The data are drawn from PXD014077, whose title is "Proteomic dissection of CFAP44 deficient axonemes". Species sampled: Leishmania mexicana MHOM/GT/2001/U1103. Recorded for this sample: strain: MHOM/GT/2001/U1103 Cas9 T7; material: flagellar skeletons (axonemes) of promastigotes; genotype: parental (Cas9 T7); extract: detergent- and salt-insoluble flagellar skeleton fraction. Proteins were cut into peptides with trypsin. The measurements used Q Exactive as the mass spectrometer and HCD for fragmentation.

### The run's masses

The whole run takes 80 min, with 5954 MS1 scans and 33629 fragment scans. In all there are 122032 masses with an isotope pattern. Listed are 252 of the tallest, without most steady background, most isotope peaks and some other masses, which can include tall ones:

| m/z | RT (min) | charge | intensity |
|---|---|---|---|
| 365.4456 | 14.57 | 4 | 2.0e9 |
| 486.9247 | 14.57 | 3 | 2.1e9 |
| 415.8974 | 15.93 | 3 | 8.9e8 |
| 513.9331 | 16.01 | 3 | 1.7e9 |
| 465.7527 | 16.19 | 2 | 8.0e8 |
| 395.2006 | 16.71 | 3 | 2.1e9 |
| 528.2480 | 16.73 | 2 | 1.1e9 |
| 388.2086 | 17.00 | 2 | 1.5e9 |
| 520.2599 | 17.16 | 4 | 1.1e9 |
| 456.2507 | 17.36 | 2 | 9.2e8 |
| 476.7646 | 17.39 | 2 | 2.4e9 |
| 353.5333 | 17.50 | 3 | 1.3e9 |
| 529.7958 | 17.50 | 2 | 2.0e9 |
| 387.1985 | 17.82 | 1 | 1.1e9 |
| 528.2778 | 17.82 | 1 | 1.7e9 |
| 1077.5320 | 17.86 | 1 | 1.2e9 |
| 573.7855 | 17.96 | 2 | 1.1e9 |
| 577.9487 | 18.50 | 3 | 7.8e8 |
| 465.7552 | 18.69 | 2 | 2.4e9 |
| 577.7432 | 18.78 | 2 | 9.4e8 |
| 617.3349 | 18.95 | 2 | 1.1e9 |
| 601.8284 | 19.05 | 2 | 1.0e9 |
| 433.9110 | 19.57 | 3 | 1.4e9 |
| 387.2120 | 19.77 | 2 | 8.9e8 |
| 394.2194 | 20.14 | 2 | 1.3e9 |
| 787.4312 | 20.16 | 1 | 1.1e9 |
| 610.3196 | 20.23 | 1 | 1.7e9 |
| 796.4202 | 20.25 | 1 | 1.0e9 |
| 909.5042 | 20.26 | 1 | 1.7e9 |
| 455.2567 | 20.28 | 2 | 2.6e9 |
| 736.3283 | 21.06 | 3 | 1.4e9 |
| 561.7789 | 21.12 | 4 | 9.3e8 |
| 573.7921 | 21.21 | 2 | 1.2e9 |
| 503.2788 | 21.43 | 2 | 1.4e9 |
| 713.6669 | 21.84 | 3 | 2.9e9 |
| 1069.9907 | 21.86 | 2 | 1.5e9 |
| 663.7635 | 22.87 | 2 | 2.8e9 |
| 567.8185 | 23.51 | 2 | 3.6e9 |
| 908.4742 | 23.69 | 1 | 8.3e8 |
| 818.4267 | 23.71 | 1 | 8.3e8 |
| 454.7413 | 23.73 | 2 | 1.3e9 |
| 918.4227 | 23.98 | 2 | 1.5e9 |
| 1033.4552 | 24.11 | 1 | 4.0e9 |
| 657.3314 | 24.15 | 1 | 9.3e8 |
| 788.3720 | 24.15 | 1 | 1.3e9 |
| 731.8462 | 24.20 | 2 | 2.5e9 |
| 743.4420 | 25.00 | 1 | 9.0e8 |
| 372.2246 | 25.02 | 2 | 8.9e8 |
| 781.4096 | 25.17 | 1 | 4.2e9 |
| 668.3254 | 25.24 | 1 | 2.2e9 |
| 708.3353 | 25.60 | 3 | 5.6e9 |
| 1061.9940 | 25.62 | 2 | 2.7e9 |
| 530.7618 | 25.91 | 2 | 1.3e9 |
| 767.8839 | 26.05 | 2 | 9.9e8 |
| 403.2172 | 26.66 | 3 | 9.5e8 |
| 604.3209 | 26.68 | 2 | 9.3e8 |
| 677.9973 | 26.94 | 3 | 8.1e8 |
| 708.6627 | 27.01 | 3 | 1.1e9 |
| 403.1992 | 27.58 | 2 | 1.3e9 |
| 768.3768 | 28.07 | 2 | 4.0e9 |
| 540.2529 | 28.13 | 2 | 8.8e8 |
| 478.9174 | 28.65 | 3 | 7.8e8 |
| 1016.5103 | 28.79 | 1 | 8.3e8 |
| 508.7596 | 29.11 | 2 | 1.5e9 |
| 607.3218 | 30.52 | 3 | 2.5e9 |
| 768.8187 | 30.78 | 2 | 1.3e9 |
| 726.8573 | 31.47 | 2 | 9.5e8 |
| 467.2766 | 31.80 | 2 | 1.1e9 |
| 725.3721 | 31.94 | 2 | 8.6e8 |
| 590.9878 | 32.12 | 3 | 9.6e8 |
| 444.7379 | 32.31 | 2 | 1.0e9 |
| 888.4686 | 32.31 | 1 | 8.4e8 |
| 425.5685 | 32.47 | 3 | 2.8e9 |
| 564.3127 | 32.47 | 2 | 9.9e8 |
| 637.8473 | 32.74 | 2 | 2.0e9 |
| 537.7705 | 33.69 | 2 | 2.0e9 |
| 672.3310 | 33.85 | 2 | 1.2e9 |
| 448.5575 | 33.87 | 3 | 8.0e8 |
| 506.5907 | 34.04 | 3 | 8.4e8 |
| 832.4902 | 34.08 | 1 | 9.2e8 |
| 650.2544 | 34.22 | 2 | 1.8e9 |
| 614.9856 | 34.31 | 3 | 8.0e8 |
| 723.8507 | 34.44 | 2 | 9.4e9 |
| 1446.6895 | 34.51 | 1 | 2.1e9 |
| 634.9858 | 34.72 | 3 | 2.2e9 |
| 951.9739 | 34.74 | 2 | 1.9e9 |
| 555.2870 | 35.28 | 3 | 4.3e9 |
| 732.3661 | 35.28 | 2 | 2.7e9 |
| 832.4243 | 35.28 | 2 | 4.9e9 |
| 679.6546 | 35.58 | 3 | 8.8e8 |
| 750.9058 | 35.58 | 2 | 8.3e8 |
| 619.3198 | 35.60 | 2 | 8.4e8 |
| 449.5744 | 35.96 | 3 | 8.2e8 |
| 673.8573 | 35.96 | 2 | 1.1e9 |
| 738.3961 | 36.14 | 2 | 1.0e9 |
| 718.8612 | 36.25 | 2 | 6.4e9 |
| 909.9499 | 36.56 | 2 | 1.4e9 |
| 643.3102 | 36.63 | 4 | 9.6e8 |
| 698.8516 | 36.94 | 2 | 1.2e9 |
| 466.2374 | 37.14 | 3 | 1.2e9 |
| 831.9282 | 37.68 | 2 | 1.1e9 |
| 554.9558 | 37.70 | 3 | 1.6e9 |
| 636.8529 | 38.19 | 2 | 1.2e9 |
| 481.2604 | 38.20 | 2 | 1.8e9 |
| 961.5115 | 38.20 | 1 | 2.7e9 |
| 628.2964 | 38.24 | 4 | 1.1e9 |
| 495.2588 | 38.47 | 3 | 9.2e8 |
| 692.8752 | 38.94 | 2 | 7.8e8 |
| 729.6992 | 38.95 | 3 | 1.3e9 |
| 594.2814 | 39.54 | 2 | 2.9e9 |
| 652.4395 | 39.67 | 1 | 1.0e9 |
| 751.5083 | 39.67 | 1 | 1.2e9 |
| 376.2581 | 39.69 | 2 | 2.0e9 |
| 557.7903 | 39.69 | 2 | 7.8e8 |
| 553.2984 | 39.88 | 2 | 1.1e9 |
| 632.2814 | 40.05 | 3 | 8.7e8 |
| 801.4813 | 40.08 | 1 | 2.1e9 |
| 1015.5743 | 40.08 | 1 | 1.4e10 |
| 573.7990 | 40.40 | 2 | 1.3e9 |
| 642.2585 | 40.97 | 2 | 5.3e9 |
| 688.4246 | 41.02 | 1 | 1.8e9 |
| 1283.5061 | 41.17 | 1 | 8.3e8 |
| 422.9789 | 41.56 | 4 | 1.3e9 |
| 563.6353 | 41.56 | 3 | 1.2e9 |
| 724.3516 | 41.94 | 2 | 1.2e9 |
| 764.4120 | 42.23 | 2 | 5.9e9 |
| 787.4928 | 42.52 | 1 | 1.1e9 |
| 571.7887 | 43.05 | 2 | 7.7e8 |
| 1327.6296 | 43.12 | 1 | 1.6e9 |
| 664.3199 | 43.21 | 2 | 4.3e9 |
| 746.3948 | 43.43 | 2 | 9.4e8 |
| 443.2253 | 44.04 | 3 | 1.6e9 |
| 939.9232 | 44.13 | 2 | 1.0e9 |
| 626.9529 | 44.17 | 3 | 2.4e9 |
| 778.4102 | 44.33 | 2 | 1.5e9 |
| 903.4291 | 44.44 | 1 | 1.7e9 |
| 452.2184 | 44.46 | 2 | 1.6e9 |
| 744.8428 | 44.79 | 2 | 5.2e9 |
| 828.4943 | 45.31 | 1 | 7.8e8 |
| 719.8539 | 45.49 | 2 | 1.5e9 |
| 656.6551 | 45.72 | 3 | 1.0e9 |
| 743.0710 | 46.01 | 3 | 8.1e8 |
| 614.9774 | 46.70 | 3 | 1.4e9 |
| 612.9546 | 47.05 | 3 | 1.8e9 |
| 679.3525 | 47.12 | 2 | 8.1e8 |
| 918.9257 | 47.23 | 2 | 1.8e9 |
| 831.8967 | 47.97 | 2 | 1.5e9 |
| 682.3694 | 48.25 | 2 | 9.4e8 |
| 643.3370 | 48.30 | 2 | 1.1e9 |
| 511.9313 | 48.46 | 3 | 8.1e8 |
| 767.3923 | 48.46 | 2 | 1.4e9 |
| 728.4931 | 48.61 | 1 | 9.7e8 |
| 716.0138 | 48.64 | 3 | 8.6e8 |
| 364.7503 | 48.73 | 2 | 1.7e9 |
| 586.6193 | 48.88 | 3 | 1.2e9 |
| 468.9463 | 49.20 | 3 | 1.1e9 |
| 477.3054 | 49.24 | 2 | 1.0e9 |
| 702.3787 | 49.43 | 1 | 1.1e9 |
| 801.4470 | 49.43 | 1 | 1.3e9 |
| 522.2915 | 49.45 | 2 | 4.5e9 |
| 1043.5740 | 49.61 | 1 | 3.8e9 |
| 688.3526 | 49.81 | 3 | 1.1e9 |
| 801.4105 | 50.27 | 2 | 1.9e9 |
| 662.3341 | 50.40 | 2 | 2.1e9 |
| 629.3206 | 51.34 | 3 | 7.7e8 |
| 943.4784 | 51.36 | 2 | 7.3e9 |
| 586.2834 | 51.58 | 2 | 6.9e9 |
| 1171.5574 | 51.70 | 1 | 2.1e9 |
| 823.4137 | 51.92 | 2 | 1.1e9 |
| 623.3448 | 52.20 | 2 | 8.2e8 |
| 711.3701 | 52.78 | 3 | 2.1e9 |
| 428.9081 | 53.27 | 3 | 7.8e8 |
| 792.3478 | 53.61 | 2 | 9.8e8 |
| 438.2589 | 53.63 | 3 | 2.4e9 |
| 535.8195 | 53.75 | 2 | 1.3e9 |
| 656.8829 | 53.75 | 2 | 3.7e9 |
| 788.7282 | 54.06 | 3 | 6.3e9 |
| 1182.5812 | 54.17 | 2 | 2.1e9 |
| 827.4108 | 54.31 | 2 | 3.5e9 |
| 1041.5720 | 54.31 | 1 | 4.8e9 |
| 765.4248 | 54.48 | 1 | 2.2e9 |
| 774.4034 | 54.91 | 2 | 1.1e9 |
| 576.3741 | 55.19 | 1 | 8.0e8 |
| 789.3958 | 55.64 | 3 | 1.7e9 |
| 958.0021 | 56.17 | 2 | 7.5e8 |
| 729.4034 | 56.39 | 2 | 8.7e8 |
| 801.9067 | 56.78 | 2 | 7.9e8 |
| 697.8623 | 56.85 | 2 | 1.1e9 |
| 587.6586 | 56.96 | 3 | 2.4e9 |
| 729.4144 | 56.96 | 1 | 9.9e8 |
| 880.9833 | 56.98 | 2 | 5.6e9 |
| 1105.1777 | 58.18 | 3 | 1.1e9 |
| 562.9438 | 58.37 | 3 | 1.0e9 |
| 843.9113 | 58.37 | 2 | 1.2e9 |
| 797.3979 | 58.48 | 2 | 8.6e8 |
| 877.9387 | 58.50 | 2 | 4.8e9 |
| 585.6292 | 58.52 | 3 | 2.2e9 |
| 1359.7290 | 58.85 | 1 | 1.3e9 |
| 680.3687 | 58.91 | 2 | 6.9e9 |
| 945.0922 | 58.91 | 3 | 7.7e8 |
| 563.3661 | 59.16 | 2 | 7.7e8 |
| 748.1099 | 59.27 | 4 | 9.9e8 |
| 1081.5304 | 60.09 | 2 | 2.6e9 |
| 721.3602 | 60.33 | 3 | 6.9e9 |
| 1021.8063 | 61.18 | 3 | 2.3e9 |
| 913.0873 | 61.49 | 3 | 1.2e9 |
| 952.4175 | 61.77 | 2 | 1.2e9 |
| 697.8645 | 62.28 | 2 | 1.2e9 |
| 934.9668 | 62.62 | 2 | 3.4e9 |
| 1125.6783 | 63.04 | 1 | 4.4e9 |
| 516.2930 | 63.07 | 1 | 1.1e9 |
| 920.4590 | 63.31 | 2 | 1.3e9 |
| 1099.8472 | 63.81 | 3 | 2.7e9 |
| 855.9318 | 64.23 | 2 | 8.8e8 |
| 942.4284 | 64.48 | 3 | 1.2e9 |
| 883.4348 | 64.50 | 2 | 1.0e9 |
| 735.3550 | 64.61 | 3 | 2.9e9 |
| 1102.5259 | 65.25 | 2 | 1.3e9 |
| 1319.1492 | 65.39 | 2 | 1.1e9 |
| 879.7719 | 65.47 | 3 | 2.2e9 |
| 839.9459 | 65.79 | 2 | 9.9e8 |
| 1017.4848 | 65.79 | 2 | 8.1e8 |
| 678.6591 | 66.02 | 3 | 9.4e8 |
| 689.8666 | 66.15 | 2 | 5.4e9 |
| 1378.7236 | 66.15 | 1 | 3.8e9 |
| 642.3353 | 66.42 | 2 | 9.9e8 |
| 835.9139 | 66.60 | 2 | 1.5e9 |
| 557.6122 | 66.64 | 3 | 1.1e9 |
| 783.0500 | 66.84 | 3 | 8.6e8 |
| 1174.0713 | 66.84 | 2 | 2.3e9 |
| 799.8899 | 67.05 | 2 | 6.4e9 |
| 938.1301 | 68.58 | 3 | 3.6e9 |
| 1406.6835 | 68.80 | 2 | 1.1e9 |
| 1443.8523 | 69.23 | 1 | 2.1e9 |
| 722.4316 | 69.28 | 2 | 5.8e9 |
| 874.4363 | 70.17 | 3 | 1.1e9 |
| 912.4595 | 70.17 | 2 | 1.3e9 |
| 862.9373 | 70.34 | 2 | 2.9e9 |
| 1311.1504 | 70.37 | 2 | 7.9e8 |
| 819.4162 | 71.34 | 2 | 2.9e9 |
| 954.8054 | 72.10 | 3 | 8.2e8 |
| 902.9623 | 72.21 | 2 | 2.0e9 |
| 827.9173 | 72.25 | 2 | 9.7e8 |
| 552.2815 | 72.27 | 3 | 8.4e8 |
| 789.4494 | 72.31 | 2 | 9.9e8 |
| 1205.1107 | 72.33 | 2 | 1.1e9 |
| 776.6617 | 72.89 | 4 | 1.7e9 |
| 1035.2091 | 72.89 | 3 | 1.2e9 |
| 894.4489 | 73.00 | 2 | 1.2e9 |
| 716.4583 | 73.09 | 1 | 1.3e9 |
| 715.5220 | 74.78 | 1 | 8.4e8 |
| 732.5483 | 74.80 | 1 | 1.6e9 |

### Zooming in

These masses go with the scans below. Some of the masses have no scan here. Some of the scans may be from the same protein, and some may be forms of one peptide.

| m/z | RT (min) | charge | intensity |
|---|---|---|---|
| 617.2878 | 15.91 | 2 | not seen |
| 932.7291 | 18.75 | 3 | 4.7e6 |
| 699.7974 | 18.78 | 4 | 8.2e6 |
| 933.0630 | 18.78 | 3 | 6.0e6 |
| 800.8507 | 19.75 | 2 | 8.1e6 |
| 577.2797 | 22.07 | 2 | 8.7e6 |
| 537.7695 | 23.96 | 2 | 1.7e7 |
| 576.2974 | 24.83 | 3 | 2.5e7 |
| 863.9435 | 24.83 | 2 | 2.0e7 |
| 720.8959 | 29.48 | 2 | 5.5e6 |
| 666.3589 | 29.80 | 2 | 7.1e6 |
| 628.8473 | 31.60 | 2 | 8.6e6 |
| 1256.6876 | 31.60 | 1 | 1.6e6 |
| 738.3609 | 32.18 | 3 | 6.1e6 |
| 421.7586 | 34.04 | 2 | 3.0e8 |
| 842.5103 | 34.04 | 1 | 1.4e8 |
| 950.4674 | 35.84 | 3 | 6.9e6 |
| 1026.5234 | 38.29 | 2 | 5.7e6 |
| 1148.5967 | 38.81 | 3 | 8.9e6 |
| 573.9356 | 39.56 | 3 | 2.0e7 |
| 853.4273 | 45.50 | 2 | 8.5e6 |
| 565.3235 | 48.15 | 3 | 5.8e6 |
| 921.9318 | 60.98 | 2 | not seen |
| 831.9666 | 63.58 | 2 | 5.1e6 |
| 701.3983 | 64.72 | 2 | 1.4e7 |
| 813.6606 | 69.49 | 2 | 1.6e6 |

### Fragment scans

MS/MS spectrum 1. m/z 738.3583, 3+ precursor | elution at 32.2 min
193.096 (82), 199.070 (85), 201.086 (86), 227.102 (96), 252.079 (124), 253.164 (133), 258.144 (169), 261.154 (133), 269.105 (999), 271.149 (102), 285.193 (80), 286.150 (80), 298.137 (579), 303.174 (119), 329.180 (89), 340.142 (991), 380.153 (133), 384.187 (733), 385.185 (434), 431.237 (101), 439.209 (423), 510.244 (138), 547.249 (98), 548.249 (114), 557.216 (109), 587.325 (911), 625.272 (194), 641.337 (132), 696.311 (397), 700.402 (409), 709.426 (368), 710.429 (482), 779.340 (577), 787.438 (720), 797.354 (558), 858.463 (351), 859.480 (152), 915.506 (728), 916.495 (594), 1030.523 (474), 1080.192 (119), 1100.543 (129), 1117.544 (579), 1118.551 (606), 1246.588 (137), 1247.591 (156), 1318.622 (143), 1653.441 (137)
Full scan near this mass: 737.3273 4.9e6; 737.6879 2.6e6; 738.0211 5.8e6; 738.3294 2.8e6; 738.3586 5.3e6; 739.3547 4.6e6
Labelled peaks: 303.174 is y(2) | 431.237 is y(3) | 587.325 is y(5) | 700.402 is y(6) | 787.438 is y(7) | 858.463 is y(8) | 915.506 is y(9) | 1030.523 is y(10) | 1117.544 is y(11) | 1246.588 is y(12) | 269.105 is b(2) | 340.142 is b(3) | 439.209 is b(4) | 510.244 is b(5) | 625.272 is b(6) | 696.311 is b(7) | 797.354 is b(8) | 286.150 is y(2)-17 | 1100.543 is y(11)-17 | 779.340 is b(8)-18 | 201.086 is int(AE) | 258.144 is int(SLG) | 298.137 is int(PAE) | 329.180 is int(GASL) | 557.216 is int(PAESN[Deamidated]G) | 1118.551 is y(11) 13C | 1247.591 is y(12) 13C
Assignment: MHAVADATPAESN[Deamidated]GASLGVQQR with an M+2 precursor (confidence 90%)

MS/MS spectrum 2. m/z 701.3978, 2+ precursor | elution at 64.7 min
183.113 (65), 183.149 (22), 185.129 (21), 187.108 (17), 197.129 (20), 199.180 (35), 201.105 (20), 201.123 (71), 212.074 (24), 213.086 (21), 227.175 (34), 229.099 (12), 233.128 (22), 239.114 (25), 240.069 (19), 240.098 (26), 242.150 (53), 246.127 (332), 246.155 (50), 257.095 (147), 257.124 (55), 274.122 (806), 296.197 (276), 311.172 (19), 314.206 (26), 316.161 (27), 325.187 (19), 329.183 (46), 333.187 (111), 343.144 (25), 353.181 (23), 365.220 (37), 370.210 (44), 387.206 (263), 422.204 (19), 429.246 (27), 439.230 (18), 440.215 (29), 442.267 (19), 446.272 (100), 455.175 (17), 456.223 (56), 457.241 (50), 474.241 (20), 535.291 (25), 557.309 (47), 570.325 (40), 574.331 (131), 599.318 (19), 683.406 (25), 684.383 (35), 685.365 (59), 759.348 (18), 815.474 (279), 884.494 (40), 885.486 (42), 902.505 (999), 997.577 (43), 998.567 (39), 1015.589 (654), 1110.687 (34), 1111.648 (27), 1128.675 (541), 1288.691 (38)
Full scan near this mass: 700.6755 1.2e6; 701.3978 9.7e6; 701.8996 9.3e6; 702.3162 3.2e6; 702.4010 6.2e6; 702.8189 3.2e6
Labelled peaks: 246.155 is y(2) | 333.187 is y(3) | 446.272 is y(4) | 574.331 is y(5) | 815.474 is y(7) | 902.505 is y(8) | 1015.589 is y(9) | 1128.675 is y(10) | 274.122 is b(2) | 387.206 is b(3) | 316.161 is y(3)-17 | 429.246 is y(4)-17 | 557.309 is y(5)-17 | 684.383 is y(6)-18 | 685.365 is y(6)-17 | 884.494 is y(8)-18 | 885.486 is y(8)-17 | 997.577 is y(9)-18 | 998.567 is y(9)-17 | 1111.648 is y(10)-17 | 246.127 is a(2) | 183.113 is int(LS-18) | 199.180 is int(LL-28) | 201.123 is int(LS) | 227.175 is int(LL) | 242.150 is int(LQ) | 257.124 is int(QQ) | 296.197 is int(LLS-18) | 311.172 is int(SLQ-18) | 314.206 is int(LLS) | 329.183 is int(SLQ) | 370.210 is int(LQQ) | 442.267 is int(LSLQ) | 457.241 is int(SLQQ) | 474.241 is int(C[Carbamidomethyl]LLS)
Assignment: LC[Carbamidomethyl]LLSLQQLSAR (confidence 99%)

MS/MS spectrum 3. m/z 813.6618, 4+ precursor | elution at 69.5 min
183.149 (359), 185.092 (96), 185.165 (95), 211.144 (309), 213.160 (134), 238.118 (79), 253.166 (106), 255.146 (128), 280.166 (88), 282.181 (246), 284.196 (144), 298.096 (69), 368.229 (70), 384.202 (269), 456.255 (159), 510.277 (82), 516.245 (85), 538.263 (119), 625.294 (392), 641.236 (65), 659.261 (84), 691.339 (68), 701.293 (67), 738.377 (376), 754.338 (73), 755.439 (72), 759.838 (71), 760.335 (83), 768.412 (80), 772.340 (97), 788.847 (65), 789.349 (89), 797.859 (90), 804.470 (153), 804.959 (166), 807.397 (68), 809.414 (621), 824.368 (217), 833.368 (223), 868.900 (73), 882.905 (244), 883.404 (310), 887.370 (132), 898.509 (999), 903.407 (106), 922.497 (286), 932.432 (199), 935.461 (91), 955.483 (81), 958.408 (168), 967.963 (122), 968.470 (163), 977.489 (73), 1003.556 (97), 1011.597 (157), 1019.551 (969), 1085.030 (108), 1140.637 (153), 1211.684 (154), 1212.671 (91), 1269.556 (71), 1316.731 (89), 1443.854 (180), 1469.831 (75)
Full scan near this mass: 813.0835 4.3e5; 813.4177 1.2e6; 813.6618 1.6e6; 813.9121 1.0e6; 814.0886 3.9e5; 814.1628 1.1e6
Labelled peaks: 538.263 is y(4) | 625.294 is y(5) | 738.377 is y(6) | 809.414 is y(7) | 922.497 is y(8) | 1019.551 is y(9) | 510.277 is y(9)^2 | 1316.731 is y(12) | 384.202 is b(3) | 659.261 is b(5) | 772.340 is b(6) | 887.370 is b(7) | 958.408 is b(8) | 1269.556 is b(11) | 754.338 is b(13)^2 | 797.859 is b(14)^2 | 833.368 is b(15)^2 | 882.905 is b(16)^2 | 932.432 is b(17)^2 | 967.963 is b(18)^2 | 788.847 is b(14)-18^2 | 824.368 is b(15)-18^2 | 183.149 is int(LP-28) | 185.092 is int(PS) | 211.144 is int(LP) | 282.181 is int(PLA) | 298.096 is int(HC[Carbamidomethyl]) | 789.349 is b(14)-18^2 13C | 883.404 is b(16)^2 13C | 968.470 is b(18)^2 13C
Assignment: FVHC[Carbamidomethyl]DIDAPVDHTSAVVAPSLPLALSTFDR with an M+1 precursor (confidence 99%)

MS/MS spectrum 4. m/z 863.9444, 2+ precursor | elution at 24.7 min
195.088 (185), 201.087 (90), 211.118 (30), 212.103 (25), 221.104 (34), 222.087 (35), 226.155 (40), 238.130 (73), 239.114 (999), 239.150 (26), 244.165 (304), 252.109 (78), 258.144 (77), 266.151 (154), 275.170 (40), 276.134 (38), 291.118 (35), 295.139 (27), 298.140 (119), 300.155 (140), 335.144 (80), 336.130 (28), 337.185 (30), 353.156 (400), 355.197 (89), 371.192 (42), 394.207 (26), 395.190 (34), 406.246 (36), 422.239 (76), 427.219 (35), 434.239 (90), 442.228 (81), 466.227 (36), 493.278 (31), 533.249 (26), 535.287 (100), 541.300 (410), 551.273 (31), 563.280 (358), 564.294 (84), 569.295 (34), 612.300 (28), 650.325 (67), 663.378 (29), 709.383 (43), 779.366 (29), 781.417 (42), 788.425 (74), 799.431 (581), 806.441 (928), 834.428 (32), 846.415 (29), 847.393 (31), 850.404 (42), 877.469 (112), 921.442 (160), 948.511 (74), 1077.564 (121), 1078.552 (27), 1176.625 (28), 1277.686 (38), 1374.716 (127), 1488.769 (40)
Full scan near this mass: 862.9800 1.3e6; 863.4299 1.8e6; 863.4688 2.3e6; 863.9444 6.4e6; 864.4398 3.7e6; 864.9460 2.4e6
Labelled peaks: 244.165 is y(2) | 541.300 is y(5) | 709.383 is y(7) | 806.441 is y(8) | 877.469 is y(9) | 948.511 is y(10) | 1077.564 is y(11) | 1176.625 is y(12) | 1277.686 is y(13) | 1374.716 is y(14) | 1488.769 is y(15) | 239.114 is b(2) | 353.156 is b(3) | 650.325 is b(6) | 779.366 is b(7) | 850.404 is b(8) | 921.442 is b(9) | 226.155 is y(2)-18 | 355.197 is y(3)-18 | 427.219 is y(4)-17 | 788.425 is y(8)-18 | 221.104 is b(2)-18 | 335.144 is b(3)-18 | 336.130 is b(3)-17 | 533.249 is b(5)-18 | 211.118 is a(2) | 201.087 is int(EA) | 212.103 is int(NP) | 252.109 is int(HN) | 266.151 is int(APP) | 298.140 is int(PAE) | 300.155 is int(VEA) | 337.185 is int(AAPP) | 371.192 is int(VEAA) | 395.190 is int(PAEP) | 434.239 is int(PPAPA) | 466.227 is int(PAPAE) | 563.280 is int(PPAPAE) | 569.295 is int(PTVEAA)
Assignment: THNPTVEAAPPAPAEPK (confidence 99%)

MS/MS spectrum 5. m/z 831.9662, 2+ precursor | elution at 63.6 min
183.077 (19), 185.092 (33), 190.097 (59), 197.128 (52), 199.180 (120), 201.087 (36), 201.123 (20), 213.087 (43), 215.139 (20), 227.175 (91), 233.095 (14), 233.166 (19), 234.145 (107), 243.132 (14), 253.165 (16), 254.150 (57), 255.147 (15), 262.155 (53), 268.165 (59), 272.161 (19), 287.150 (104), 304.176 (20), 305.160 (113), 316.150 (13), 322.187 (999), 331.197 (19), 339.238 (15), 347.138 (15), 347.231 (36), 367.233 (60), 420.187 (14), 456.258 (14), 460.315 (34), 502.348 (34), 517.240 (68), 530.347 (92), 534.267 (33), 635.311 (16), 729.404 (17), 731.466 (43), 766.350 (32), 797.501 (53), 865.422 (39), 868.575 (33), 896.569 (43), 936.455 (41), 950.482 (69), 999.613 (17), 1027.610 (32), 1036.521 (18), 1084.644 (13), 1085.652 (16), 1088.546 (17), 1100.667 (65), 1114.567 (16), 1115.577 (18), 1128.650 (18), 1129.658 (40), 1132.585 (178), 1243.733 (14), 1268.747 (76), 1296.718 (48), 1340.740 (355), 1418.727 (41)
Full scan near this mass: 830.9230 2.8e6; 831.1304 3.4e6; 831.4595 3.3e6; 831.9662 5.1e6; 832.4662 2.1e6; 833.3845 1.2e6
Labelled peaks: none made
Assignment: no confident match

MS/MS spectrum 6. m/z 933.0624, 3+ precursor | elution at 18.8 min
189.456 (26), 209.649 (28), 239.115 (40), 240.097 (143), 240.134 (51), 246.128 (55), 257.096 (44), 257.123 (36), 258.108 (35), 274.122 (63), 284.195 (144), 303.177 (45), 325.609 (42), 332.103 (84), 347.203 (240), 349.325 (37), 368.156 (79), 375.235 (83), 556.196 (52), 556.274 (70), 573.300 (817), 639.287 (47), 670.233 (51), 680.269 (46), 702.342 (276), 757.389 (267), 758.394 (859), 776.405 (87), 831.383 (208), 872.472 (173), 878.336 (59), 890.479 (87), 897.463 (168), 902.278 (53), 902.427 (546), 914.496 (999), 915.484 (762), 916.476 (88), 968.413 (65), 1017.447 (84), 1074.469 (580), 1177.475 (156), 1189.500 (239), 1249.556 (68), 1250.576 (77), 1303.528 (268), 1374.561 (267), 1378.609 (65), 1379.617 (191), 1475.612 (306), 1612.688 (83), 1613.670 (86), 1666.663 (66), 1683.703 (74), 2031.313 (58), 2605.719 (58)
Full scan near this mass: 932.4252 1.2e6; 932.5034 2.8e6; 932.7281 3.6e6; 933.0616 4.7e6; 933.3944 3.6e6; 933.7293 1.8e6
Labelled peaks: 347.203 is y(3) | 573.300 is y(5) | 702.342 is y(6) | 831.383 is y(7) | 902.427 is y(8) | 1017.447 is y(9) | 1074.469 is y(10) | 1189.500 is y(11) | 1303.528 is y(12) | 1374.561 is y(13) | 1475.612 is y(14) | 1612.688 is y(15) | 1683.703 is y(16) | 968.413 is y(18)^2 | 1177.475 is y(22)^2 | 284.195 is b(3) | 556.274 is y(5)-17 | 1666.663 is y(16)-17 | 239.115 is int(HT) | 246.128 is int(LC[Carbamidomethyl]-28) | 274.122 is int(LC[Carbamidomethyl]) | 332.103 is int(C[Carbamidomethyl]GN)
Assignment: AVLC[Carbamidomethyl]GNC[Carbamidomethyl]SHN[Deamidated]AHTANDGDAEEPETAR (confidence 70%) or AVLC[Carbamidomethyl]GNC[Carbamidomethyl]SHNAHTANDGDAEEPETAR with an M+1 precursor (confidence 10%) or AVLC[Carbamidomethyl]GN[Deamidated]C[Carbamidomethyl]SHNAHTANDGDAEEPETAR (confidence 10%)

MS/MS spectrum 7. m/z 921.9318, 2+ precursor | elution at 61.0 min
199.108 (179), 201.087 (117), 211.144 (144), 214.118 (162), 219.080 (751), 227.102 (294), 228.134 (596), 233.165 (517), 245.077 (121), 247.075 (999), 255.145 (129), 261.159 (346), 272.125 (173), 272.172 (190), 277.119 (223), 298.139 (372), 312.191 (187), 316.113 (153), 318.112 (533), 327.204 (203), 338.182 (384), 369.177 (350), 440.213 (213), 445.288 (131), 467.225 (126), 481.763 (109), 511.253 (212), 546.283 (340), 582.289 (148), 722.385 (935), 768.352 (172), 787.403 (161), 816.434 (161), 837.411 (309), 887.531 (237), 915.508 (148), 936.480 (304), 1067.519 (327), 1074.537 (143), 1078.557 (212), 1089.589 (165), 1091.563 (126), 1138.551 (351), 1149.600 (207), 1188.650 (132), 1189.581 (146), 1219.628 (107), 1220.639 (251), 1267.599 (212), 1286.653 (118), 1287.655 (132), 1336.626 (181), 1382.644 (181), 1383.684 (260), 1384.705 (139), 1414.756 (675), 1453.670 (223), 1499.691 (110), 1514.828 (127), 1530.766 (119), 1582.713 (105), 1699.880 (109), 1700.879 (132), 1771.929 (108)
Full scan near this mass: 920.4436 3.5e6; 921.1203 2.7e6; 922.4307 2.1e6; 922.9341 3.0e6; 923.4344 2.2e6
Labelled peaks: 338.182 is y(2) | 467.225 is y(3) | 722.385 is y(6) | 837.411 is y(7) | 936.480 is y(8) | 1067.519 is y(9) | 1138.551 is y(10) | 1267.599 is y(11) | 1453.670 is y(13) | 1582.713 is y(14) | 261.159 is b(2) | 233.165 is a(2) | 272.125 is int(VDG) | 316.113 is int(EAD)
Assignment: IFEADEAMVDGVVEYR (confidence 99%)

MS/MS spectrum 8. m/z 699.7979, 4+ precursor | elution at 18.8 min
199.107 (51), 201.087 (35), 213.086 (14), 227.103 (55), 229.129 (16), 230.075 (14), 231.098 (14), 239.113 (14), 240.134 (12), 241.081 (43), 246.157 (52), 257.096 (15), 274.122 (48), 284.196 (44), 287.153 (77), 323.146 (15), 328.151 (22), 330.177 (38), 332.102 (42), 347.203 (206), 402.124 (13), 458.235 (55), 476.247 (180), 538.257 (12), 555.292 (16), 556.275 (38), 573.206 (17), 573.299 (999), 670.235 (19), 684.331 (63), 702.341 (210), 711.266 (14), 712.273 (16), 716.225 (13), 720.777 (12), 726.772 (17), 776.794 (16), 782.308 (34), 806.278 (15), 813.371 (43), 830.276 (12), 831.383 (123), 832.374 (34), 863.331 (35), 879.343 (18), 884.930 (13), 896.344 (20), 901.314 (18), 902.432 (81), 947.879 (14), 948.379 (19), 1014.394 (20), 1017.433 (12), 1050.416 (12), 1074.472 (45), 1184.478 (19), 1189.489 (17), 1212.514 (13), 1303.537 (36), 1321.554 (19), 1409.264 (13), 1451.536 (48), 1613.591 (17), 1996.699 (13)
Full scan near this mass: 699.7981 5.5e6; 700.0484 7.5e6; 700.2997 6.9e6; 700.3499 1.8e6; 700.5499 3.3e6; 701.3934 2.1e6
Labelled peaks: 246.157 is y(2) | 347.203 is y(3) | 476.247 is y(4) | 573.299 is y(5) | 287.153 is y(5)^2 | 702.341 is y(6) | 831.383 is y(7) | 902.432 is y(8) | 1074.472 is y(10) | 1189.489 is y(11) | 1303.537 is y(12) | 284.196 is b(3) | 1184.478 is b(11) | 1321.554 is b(12) | 947.879 is b(18)^2 | 229.129 is y(2)-17 | 330.177 is y(3)-17 | 458.235 is y(4)-18 | 555.292 is y(5)-18 | 556.275 is y(5)-17 | 684.331 is y(6)-18 | 813.371 is y(7)-18 | 199.107 is int(EP-28) | 201.087 is int(AE) | 213.086 is int(ET-18) | 227.103 is int(EP) | 230.075 is int(ND) | 231.098 is int(ET) | 239.113 is int(HT) | 274.122 is int(LC[Carbamidomethyl]) | 323.146 is int(HNA) | 328.151 is int(PET) | 332.102 is int(C[Carbamidomethyl]GN) | 402.124 is int(NDGD) | 948.379 is b(18)^2 13C
Assignment: AVLC[Carbamidomethyl]GNC[Carbamidomethyl]SHNAHTANDGDAEEPETAR (confidence 99%)

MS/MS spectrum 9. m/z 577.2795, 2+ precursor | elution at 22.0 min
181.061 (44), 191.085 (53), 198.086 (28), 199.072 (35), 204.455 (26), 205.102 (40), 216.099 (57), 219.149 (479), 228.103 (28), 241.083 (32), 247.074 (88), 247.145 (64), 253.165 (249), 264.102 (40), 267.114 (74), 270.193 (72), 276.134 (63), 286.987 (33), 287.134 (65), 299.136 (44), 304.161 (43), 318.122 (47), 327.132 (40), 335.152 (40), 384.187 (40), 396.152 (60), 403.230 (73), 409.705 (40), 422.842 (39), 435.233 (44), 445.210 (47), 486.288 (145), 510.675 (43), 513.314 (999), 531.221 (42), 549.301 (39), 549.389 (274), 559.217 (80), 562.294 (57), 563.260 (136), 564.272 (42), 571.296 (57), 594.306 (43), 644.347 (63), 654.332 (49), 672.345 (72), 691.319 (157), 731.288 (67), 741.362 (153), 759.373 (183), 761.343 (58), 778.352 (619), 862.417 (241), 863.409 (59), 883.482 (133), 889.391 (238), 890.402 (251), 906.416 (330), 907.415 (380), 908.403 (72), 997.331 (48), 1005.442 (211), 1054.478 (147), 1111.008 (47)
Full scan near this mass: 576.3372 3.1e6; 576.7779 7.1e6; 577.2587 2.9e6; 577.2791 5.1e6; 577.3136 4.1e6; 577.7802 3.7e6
Labelled peaks: 304.161 is y(2) | 403.230 is y(3) | 563.260 is y(4) | 691.319 is y(5) | 778.352 is y(6) | 906.416 is y(7) | 247.145 is b(2) | 287.134 is y(2)-17 | 889.391 is y(7)-17 | 445.210 is b(4)-17 | 219.149 is a(2) | 890.402 is y(7)-17 13C | 907.415 is y(7) 13C
Assignment: VFQSQC[Carbamidomethyl]VER with an M+1 precursor (confidence 99%)

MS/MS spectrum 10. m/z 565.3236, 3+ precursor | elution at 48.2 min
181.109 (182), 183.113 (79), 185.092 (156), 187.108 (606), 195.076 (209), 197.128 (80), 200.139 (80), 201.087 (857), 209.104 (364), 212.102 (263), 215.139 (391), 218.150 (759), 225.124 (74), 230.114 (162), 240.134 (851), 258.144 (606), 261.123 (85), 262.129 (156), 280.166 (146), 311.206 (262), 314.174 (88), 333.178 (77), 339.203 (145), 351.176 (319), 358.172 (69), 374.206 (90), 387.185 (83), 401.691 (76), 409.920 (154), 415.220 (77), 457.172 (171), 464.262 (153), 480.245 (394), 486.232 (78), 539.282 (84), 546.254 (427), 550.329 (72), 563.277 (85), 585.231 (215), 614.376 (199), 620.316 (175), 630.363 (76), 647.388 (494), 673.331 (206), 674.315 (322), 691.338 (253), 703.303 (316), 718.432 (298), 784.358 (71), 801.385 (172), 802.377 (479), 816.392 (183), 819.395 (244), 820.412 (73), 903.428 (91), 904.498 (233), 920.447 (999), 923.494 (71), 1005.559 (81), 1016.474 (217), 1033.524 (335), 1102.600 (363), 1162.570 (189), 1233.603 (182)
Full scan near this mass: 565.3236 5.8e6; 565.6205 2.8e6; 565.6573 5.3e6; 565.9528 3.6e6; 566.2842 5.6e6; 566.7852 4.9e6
Labelled peaks: 550.329 is y(4) | 647.388 is y(5) | 718.432 is y(6) | 904.498 is y(7) | 1005.559 is y(8) | 1102.600 is y(9) | 209.104 is b(2) | 351.176 is b(4) | 464.262 is b(5) | 630.363 is y(5)-17 | 262.129 is b(3)-18 | 181.109 is a(2)
Assignment: HAAAIKPTWAPYLVR (confidence 99%)

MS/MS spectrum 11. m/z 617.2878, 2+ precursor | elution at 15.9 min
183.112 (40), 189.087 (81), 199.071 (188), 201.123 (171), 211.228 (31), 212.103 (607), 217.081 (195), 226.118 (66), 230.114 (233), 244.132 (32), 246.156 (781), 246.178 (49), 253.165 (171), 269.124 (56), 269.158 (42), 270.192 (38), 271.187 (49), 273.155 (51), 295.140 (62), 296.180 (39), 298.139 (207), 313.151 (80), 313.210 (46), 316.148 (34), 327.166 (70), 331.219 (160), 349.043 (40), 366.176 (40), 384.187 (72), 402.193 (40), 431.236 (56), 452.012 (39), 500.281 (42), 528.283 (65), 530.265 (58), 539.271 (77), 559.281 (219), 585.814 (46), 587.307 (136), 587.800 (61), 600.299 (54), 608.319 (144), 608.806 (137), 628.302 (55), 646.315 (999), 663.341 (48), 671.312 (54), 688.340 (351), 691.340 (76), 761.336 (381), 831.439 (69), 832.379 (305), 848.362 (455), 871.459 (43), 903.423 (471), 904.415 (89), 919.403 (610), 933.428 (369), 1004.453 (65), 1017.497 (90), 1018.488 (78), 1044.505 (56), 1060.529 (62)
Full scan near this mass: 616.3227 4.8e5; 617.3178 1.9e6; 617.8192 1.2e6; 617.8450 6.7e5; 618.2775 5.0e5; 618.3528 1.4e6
Labelled peaks: 246.156 is y(2) | 559.281 is y(5) | 646.315 is y(6) | 761.336 is y(7) | 832.379 is y(8) | 933.428 is y(9) | 1004.453 is y(10) | 230.114 is b(3) | 402.193 is b(5) | 628.302 is y(6)-18 | 212.103 is b(3)-18 | 384.187 is b(5)-18 | 189.087 is int(TD-28) | 199.071 is int(TD-18) | 217.081 is int(TD)
Assignment: ASAATADSPTDAR (confidence 99%)

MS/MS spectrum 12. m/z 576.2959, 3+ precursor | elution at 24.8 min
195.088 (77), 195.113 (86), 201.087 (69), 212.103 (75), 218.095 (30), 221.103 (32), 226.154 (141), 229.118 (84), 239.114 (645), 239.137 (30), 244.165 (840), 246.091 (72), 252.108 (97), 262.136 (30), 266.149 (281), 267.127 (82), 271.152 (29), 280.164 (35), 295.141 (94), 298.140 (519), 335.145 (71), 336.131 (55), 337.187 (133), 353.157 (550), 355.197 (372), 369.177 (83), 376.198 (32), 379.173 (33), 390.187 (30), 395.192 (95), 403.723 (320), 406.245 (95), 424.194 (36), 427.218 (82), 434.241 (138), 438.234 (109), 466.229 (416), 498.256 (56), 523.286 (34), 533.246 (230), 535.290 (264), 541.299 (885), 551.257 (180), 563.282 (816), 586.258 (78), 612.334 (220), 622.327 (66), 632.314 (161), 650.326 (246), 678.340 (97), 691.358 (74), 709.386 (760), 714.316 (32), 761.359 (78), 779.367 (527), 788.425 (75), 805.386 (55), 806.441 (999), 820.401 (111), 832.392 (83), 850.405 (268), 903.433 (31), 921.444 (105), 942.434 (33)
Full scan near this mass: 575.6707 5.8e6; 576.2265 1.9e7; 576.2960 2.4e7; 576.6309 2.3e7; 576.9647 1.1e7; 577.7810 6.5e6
The same neutral mass as scan 4, in a different charge state and at about the same time. Shared peaks include scan 4's b(6), b(7), b(8), b(9), y(2), y(5), y(7) and y(8).
Labelled peaks: 244.165 is y(2) | 541.299 is y(5) | 271.152 is y(5)^2 | 612.334 is y(6) | 709.386 is y(7) | 355.197 is y(7)^2 | 806.441 is y(8) | 403.723 is y(8)^2 | 239.114 is b(2) | 353.157 is b(3) | 551.257 is b(5) | 650.326 is b(6) | 779.367 is b(7) | 390.187 is b(7)^2 | 850.405 is b(8) | 921.444 is b(9) | 226.154 is y(2)-18 | 427.218 is y(4)-17 | 523.286 is y(5)-18 | 788.425 is y(8)-18 | 221.103 is b(2)-18 | 335.145 is b(3)-18 | 336.131 is b(3)-17 | 533.246 is b(5)-18 | 267.127 is b(5)-18^2 | 632.314 is b(6)-18 | 761.359 is b(7)-18 | 832.392 is b(8)-18 | 903.433 is b(9)-18 | 622.327 is a(6) | 195.113 is int(PP) | 201.087 is int(EA) | 212.103 is int(NP) | 229.118 is int(VE) | 252.108 is int(HN) | 266.149 is int(APP) | 298.140 is int(PAE) | 337.187 is int(AAPP) | 369.177 is int(EAAP) | 395.192 is int(PAEP) | 434.241 is int(PPAPA) | 466.229 is int(PAPAE) | 498.256 is int(PTVEA) | 563.282 is int(PPAPAE)
Assignment: THNPTVEAAPPAPAEPK (confidence 99%)

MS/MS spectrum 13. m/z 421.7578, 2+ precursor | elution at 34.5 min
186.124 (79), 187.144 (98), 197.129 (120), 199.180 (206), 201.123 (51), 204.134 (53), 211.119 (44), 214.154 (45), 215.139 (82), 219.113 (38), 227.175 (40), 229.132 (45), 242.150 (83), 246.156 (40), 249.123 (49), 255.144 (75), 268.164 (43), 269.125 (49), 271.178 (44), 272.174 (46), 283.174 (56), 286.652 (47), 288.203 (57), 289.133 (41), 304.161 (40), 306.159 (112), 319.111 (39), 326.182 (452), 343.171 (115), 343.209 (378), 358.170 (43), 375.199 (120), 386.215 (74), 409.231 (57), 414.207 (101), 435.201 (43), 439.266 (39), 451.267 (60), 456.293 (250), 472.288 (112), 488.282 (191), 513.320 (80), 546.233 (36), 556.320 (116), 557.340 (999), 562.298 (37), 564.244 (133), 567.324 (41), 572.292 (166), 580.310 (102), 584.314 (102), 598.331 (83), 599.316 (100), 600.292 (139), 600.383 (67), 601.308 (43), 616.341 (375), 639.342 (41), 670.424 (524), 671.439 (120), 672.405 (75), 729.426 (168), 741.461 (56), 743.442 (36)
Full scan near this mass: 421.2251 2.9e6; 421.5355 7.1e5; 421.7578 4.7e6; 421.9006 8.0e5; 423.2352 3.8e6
Labelled peaks: 246.156 is y(2) | 343.209 is y(3) | 456.293 is y(4) | 557.340 is y(5) | 670.424 is y(6) | 741.461 is y(7) | 229.132 is y(2)-17 | 326.182 is y(3)-17 | 439.266 is y(4)-17 | 268.164 is b(3)-18
Assignment: TAITLPAR (confidence 98%)

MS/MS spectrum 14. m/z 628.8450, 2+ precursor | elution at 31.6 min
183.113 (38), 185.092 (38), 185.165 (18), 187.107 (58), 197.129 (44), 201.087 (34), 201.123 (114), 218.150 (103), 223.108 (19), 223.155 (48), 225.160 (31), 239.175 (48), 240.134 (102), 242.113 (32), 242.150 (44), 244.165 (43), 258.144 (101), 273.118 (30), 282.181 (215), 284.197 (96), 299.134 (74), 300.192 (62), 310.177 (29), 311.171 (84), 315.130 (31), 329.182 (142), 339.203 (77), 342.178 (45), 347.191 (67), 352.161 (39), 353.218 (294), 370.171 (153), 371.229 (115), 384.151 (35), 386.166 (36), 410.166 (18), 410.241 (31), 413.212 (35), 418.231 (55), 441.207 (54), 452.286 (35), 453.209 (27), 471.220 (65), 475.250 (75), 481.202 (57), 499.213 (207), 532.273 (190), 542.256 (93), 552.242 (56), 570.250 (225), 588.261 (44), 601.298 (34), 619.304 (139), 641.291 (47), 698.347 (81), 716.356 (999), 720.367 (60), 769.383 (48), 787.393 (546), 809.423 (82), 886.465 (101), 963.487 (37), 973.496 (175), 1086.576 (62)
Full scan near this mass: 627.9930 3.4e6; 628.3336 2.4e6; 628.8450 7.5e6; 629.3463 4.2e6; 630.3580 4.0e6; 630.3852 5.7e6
Labelled peaks: 218.150 is y(2) | 347.191 is y(3) | 418.231 is y(4) | 475.250 is y(5) | 532.273 is y(6) | 619.304 is y(7) | 716.356 is y(8) | 787.393 is y(9) | 886.465 is y(10) | 973.496 is y(11) | 1086.576 is y(12) | 284.197 is b(3) | 371.229 is b(4) | 201.123 is y(2)-17 | 329.182 is y(3)-18 | 601.298 is y(7)-18 | 698.347 is y(8)-18 | 769.383 is y(9)-18 | 353.218 is b(4)-18 | 452.286 is b(5)-18 | 185.092 is int(PS) | 187.107 is int(SV) | 201.087 is int(AE) | 240.134 is int(SVA-18) | 242.113 is int(PSG) | 258.144 is int(SVA) | 273.118 is int(SGGA) | 282.181 is int(VLS-18) | 299.134 is int(PSGG) | 300.192 is int(VLS) | 315.130 is int(GGAE) | 370.171 is int(PSGGA) | 499.213 is int(PSGGAE)
Assignment: AVLSVAPSGGAEAK (confidence 99%)

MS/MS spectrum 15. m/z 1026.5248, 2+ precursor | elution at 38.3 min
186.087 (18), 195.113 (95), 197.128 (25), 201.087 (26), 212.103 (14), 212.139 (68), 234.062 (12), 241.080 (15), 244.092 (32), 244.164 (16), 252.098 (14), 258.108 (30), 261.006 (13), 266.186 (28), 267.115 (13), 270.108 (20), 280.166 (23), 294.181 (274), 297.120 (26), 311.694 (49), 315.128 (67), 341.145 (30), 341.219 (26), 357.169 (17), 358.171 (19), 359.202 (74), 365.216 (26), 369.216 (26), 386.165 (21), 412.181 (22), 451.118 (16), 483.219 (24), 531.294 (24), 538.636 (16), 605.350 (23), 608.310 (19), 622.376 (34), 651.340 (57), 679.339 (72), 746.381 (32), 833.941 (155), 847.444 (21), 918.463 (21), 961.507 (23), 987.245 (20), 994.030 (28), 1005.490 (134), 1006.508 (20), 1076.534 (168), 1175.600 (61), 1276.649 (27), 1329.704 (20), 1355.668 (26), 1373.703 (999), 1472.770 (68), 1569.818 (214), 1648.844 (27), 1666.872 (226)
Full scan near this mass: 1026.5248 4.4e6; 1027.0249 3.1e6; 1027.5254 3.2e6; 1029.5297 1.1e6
Labelled peaks: 359.202 is y(3) | 531.294 is y(5) | 746.381 is y(7) | 918.463 is y(9) | 1005.490 is y(10) | 1076.534 is y(11) | 1175.600 is y(12) | 1276.649 is y(13) | 1373.703 is y(14) | 1472.770 is y(15) | 1569.818 is y(16) | 1666.872 is y(17) | 833.941 is y(17)^2 | 186.087 is b(3) | 315.128 is b(4) | 386.165 is b(5) | 483.219 is b(6) | 679.339 is b(8) | 297.120 is b(4)-18 | 358.171 is a(5) | 195.113 is int(PP) | 197.128 is int(PV) | 201.087 is int(EA) | 244.092 is int(GGE) | 258.108 is int(GEA) | 294.181 is int(PPV) | 365.216 is int(APPV)
Assignment: AGGEAPPVPTVASATSQTAPSR (confidence 99%)

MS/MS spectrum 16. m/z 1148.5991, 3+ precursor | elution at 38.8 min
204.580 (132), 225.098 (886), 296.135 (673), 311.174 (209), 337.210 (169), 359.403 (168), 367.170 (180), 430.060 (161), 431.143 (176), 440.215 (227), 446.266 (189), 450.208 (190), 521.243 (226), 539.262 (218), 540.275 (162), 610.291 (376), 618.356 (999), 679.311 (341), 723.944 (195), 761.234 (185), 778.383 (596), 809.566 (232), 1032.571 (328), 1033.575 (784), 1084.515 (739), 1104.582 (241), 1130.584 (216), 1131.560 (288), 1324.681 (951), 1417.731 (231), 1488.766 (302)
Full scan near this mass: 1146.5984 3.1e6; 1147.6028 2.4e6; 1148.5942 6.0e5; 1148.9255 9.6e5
Labelled peaks: 446.266 is y(4) | 618.356 is y(6) | 1324.681 is y(28)^2 | 1417.731 is y(30)^2 | 1488.766 is y(32)^2 | 225.098 is b(2) | 296.135 is b(3) | 367.170 is b(4) | 539.262 is b(6) | 610.291 is b(7) | 450.208 is b(5)-18 | 521.243 is b(6)-18 | 679.311 is b(8)-18 | 778.383 is b(9)-18
Assignment: SHAATAASVPAAAPPTADRPSTAPAATTAVDTAGITR (confidence 90%)

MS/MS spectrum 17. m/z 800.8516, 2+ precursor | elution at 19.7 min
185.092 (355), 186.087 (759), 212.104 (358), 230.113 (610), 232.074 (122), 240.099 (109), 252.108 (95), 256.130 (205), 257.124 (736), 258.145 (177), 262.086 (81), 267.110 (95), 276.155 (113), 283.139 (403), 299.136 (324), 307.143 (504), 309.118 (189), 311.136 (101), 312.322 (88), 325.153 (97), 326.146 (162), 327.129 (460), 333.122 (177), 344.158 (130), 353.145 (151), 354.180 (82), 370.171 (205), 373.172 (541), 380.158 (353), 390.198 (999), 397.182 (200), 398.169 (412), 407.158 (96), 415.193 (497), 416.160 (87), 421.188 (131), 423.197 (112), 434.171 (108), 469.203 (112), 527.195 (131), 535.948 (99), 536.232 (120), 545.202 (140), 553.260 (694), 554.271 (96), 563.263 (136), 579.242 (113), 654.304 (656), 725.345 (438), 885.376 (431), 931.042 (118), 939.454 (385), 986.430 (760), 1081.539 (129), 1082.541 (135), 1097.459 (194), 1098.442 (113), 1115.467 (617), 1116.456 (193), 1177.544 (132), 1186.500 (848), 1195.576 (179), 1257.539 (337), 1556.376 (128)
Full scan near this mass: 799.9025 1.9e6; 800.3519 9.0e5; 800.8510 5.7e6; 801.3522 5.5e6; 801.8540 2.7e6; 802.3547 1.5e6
Labelled peaks: 276.155 is y(2) | 390.198 is y(3) | 553.260 is y(4) | 654.304 is y(5) | 725.345 is y(6) | 885.376 is y(7) | 986.430 is y(8) | 1115.467 is y(9) | 1186.500 is y(10) | 1257.539 is y(11) | 230.113 is b(3) | 344.158 is b(4) | 415.193 is b(5) | 258.145 is y(2)-18 | 373.172 is y(3)-17 | 536.232 is y(4)-17 | 1097.459 is y(9)-18 | 1098.442 is y(9)-17 | 212.104 is b(3)-18 | 326.146 is b(4)-18 | 327.129 is b(4)-17 | 397.182 is b(5)-18 | 398.169 is b(5)-17 | 469.203 is b(6)-17 | 186.087 is int(AN) | 232.074 is int(C[Carbamidomethyl]A) | 257.124 is int(AAN) | 262.086 is int(TC[Carbamidomethyl]) | 333.122 is int(TC[Carbamidomethyl]A) | 407.158 is int(YNE) | 434.171 is int(TC[Carbamidomethyl]AT)
Assignment: SAANAAETC[Carbamidomethyl]ATYNEK (confidence 99%)

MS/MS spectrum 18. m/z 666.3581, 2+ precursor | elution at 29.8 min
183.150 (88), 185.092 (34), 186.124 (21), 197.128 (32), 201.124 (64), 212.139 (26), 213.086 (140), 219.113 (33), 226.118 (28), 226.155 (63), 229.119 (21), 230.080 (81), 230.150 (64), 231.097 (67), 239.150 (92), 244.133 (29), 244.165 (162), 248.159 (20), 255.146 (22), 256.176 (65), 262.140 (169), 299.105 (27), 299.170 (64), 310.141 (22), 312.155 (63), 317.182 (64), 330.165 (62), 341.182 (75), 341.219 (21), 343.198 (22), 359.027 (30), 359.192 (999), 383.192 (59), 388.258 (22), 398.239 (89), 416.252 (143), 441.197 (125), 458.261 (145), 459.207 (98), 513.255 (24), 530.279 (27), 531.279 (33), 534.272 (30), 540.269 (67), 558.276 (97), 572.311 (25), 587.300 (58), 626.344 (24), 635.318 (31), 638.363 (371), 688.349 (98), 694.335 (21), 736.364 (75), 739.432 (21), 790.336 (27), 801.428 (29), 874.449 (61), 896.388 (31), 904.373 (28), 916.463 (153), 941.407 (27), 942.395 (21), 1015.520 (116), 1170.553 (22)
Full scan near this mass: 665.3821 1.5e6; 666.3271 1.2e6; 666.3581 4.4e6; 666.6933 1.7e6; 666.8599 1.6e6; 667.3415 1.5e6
Labelled peaks: 262.140 is y(2) | 359.192 is y(3) | 458.261 is y(4) | 587.300 is y(5) | 688.349 is y(6) | 801.428 is y(7) | 916.463 is y(8) | 1015.520 is y(9) | 572.311 is y(10)^2 | 317.182 is b(3) | 416.252 is b(4) | 531.279 is b(5) | 874.449 is b(8) | 244.133 is y(2)-18 | 341.182 is y(3)-18 | 299.170 is b(3)-18 | 398.239 is b(4)-18 | 626.344 is b(6)-18 | 388.258 is a(4) | 185.092 is int(PD-28) | 197.128 is int(VP) | 201.124 is int(DL-28) | 212.139 is int(TK-18) | 213.086 is int(PD) | 229.119 is int(DL) | 230.150 is int(TK) | 231.097 is int(TE) | 312.155 is int(VPD) | 330.165 is int(DLT) | 343.198 is int(KVD) | 441.197 is int(EVPD) | 459.207 is int(DLTE)
Assignment: STKVDLTEVPDK (confidence 99%)

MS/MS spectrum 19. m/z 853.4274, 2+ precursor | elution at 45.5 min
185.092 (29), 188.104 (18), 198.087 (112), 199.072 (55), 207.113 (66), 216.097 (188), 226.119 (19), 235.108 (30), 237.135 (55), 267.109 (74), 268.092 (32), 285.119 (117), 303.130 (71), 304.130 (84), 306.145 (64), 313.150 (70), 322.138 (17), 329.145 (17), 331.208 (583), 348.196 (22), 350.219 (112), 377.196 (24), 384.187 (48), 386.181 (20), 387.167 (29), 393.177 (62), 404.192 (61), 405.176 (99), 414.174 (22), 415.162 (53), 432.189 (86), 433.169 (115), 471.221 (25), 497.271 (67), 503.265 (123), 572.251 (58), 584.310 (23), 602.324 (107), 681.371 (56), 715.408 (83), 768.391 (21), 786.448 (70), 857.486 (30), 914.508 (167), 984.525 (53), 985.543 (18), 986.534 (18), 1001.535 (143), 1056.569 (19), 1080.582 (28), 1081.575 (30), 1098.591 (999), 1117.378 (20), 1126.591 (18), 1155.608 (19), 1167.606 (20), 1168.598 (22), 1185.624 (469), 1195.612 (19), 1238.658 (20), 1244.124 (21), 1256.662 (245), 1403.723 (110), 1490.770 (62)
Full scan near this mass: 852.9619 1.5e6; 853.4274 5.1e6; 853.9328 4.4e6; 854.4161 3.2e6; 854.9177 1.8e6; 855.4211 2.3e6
Labelled peaks: 331.208 is y(3) | 503.265 is y(5) | 602.324 is y(6) | 715.408 is y(7) | 786.448 is y(8) | 857.486 is y(9) | 914.508 is y(10) | 1001.535 is y(11) | 1098.591 is y(12) | 1185.624 is y(13) | 1256.662 is y(14) | 1403.723 is y(15) | 1490.770 is y(16) | 216.097 is b(2) | 303.130 is b(3) | 584.310 is y(6)-18 | 984.525 is y(11)-17 | 1080.582 is y(12)-18 | 1081.575 is y(12)-17 | 1167.606 is y(13)-18 | 1168.598 is y(13)-17 | 1238.658 is y(14)-18 | 198.087 is b(2)-18 | 199.072 is b(2)-17 | 285.119 is b(3)-18 | 432.189 is b(4)-18 | 433.169 is b(4)-17 | 188.104 is a(2) | 185.092 is int(SP) | 207.113 is int(SF-28) | 235.108 is int(SF) | 304.130 is int(SSF-18) | 306.145 is int(SFA) | 313.150 is int(PSGA) | 322.138 is int(SSF) | 329.145 is int(SPSG) | 384.187 is int(PSGAA) | 393.177 is int(SSFA) | 497.271 is int(PSGAAL)
Assignment: QSSFASPSGAALVGDGVR (confidence 98%)

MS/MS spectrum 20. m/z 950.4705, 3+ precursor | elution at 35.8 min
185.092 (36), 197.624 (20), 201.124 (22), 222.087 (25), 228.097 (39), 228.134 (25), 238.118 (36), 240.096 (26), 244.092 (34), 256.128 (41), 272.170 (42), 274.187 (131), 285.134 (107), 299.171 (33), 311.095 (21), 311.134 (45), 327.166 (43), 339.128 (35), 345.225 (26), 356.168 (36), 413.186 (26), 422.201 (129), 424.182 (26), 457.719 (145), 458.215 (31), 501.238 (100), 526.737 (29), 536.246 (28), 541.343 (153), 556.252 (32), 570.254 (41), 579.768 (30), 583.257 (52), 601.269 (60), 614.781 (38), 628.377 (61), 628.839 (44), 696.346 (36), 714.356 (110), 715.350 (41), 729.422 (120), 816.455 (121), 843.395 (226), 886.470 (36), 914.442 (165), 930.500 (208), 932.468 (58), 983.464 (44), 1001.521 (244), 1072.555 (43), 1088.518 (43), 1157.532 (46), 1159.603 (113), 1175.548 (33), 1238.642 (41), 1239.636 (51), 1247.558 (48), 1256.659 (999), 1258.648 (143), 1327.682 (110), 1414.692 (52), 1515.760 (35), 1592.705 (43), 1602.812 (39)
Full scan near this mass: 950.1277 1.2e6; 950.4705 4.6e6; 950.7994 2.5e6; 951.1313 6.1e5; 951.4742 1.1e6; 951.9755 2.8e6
Labelled peaks: 274.187 is y(2) | 345.225 is y(3) | 541.343 is y(5) | 628.377 is y(6) | 729.422 is y(7) | 816.455 is y(8) | 930.500 is y(9) | 1001.521 is y(10) | 1072.555 is y(11) | 1159.603 is y(12) | 1256.659 is y(13) | 628.839 is y(13)^2 | 1327.682 is y(14) | 1515.760 is y(16) | 1602.812 is y(17) | 285.134 is b(2) | 356.168 is b(3) | 413.186 is b(4) | 601.269 is b(6) | 714.356 is b(7) | 843.395 is b(8) | 422.201 is b(8)^2 | 914.442 is b(9) | 457.719 is b(9)^2 | 501.238 is b(10)^2 | 1088.518 is b(11) | 1175.548 is b(12) | 1592.705 is b(17) | 1238.642 is y(13)-18 | 1239.636 is y(13)-17 | 583.257 is b(6)-18 | 696.346 is b(7)-18 | 983.464 is b(10)-18 | 1157.532 is b(12)-18 | 614.781 is b(13)-18^2 | 185.092 is int(PS) | 238.118 is int(SAP-18) | 256.128 is int(SAP) | 327.166 is int(APSA)
Assignment: HFAGSTIEASSSASTSAPSAANSTSPVAVR with an M+1 precursor (confidence 90%)

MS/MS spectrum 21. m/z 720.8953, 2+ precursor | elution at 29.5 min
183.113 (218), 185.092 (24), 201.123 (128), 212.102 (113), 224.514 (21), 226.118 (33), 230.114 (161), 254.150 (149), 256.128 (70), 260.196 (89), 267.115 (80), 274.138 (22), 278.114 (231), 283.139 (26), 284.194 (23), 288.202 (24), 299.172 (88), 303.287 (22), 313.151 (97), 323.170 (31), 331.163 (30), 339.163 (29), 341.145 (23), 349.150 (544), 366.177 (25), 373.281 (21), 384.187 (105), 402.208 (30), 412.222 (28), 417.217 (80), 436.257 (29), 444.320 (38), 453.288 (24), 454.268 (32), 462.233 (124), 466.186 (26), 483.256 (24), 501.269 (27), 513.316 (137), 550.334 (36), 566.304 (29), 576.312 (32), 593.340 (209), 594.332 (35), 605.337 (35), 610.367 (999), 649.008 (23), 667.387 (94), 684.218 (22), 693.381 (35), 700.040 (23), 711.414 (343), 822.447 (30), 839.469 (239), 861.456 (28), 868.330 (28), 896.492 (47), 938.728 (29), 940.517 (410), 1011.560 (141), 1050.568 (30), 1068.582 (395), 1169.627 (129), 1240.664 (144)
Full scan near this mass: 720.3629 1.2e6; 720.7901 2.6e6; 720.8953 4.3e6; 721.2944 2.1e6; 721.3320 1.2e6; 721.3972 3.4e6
Labelled peaks: 288.202 is y(2) | 513.316 is y(4) | 610.367 is y(5) | 711.414 is y(6) | 839.469 is y(7) | 940.517 is y(8) | 1011.560 is y(9) | 1068.582 is y(10) | 1169.627 is y(11) | 1240.664 is y(12) | 201.123 is b(2) | 501.269 is b(6) | 593.340 is y(5)-17 | 822.447 is y(7)-17 | 1050.568 is y(10)-18 | 576.312 is y(11)-18^2 | 183.113 is b(2)-18 | 254.150 is b(3)-18 | 412.222 is b(5)-18 | 483.256 is b(6)-18 | 212.102 is int(TQ-18) | 226.118 is int(PQ) | 230.114 is int(TQ) | 256.128 is int(TAT-18) | 274.138 is int(TAT) | 313.151 is int(TQT-18) | 323.170 is int(PPQ) | 331.163 is int(TQT) | 436.257 is int(PPQL)
Assignment: VTATGATQTPPQLR (confidence 99%)

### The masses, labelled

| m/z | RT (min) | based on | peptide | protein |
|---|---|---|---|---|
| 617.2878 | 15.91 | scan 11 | ASAATADSPTDAR | OCRE domain-containing protein (E9B3T7) |
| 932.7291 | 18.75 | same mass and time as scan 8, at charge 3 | AVLC[Carbamidomethyl]GNC[Carbamidomethyl]SHNAHTANDGDAEEPETAR | Uncharacterized protein (E9AQ82) |
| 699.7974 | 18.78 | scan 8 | AVLC[Carbamidomethyl]GNC[Carbamidomethyl]SHNAHTANDGDAEEPETAR | Uncharacterized protein (E9AQ82) |
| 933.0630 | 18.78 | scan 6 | AVLC[Carbamidomethyl]GNC[Carbamidomethyl]SHN[Deamidated]AHTANDGDAEEPETAR (uncertain) | Uncharacterized protein (E9AQ82) |
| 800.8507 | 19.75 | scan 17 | SAANAAETC[Carbamidomethyl]ATYNEK | Uncharacterized protein (E9AQ82) |
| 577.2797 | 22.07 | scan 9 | VFQSQC[Carbamidomethyl]VER with an M+1 precursor | Uncharacterized protein (E9AK99) |
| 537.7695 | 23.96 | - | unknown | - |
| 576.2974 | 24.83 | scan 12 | THNPTVEAAPPAPAEPK | OCRE domain-containing protein (E9B3T7) |
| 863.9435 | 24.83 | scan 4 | THNPTVEAAPPAPAEPK | OCRE domain-containing protein (E9B3T7) |
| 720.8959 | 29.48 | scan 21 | VTATGATQTPPQLR | Uncharacterized protein (E9AK99) |
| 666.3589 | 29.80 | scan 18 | STKVDLTEVPDK | OCRE domain-containing protein (E9B3T7) |
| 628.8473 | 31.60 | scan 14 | AVLSVAPSGGAEAK | Uncharacterized protein (E9AQ82) |
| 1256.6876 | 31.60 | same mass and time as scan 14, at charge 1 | AVLSVAPSGGAEAK | Uncharacterized protein (E9AQ82) |
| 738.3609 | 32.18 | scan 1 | MHAVADATPAESN[Deamidated]GASLGVQQR with an M+2 precursor | Uncharacterized protein (E9AK99) |
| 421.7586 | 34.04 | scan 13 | TAITLPAR | Uncharacterized protein (E9AK99) |
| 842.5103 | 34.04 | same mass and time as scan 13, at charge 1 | TAITLPAR | Uncharacterized protein (E9AK99) |
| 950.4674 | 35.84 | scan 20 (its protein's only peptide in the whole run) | HFAGSTIEASSSASTSAPSAANSTSPVAVR with an M+1 precursor | rRNA biogenesis protein-like protein (E9AUK8) (rests on one peptide) |
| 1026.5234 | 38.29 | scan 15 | AGGEAPPVPTVASATSQTAPSR | Uncharacterized protein (E9AK99) |
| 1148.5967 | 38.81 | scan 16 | SHAATAASVPAAAPPTADRPSTAPAATTAVDTAGITR | Uncharacterized protein (E9AK99) |
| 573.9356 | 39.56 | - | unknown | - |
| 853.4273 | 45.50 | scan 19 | QSSFASPSGAALVGDGVR | Uncharacterized protein (E9AK99) |
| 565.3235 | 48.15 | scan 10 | HAAAIKPTWAPYLVR | Uncharacterized protein (E9AK99) |
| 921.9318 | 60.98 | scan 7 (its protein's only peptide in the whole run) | IFEADEAMVDGVVEYR | Mak10 subunit, NatC N(Alpha)-terminal acetyltransferase (E9AR70) (rests on one peptide) |
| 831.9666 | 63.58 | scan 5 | unknown | - |
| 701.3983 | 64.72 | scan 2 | LC[Carbamidomethyl]LLSLQQLSAR | Uncharacterized protein (E9AK99) |
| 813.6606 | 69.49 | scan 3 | FVHC[Carbamidomethyl]DIDAPVDHTSAVVAPSLPLALSTFDR with an M+1 precursor | Uncharacterized protein (E9AK99) |

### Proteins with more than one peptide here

- Scans 1, 2, 3, 9, 10, 13, 15, 16, 19 and 21: 10 peptides of Uncharacterized protein (LMXM_04_1180, E9AK99). These scans cover residues 199-228, 269-277, 406-413, 477-488, 577-594, 1023-1037, 1216-1237, 1758-1794 and 1877-1912 of its 2365 residues.
- Scans 4, 11, 12 and 18: 3 peptides of OCRE domain-containing protein (LMXM_32_1035, E9B3T7). These scans cover residues 19-31, 37-53 and 86-97 of its 177 residues.
- Scans 6, 8, 14 and 17: 3 peptides of Uncharacterized protein (LMXM_15_0830, E9AQ82). These scans cover residues 296-310, 341-366 and 598-611 of its 816 residues.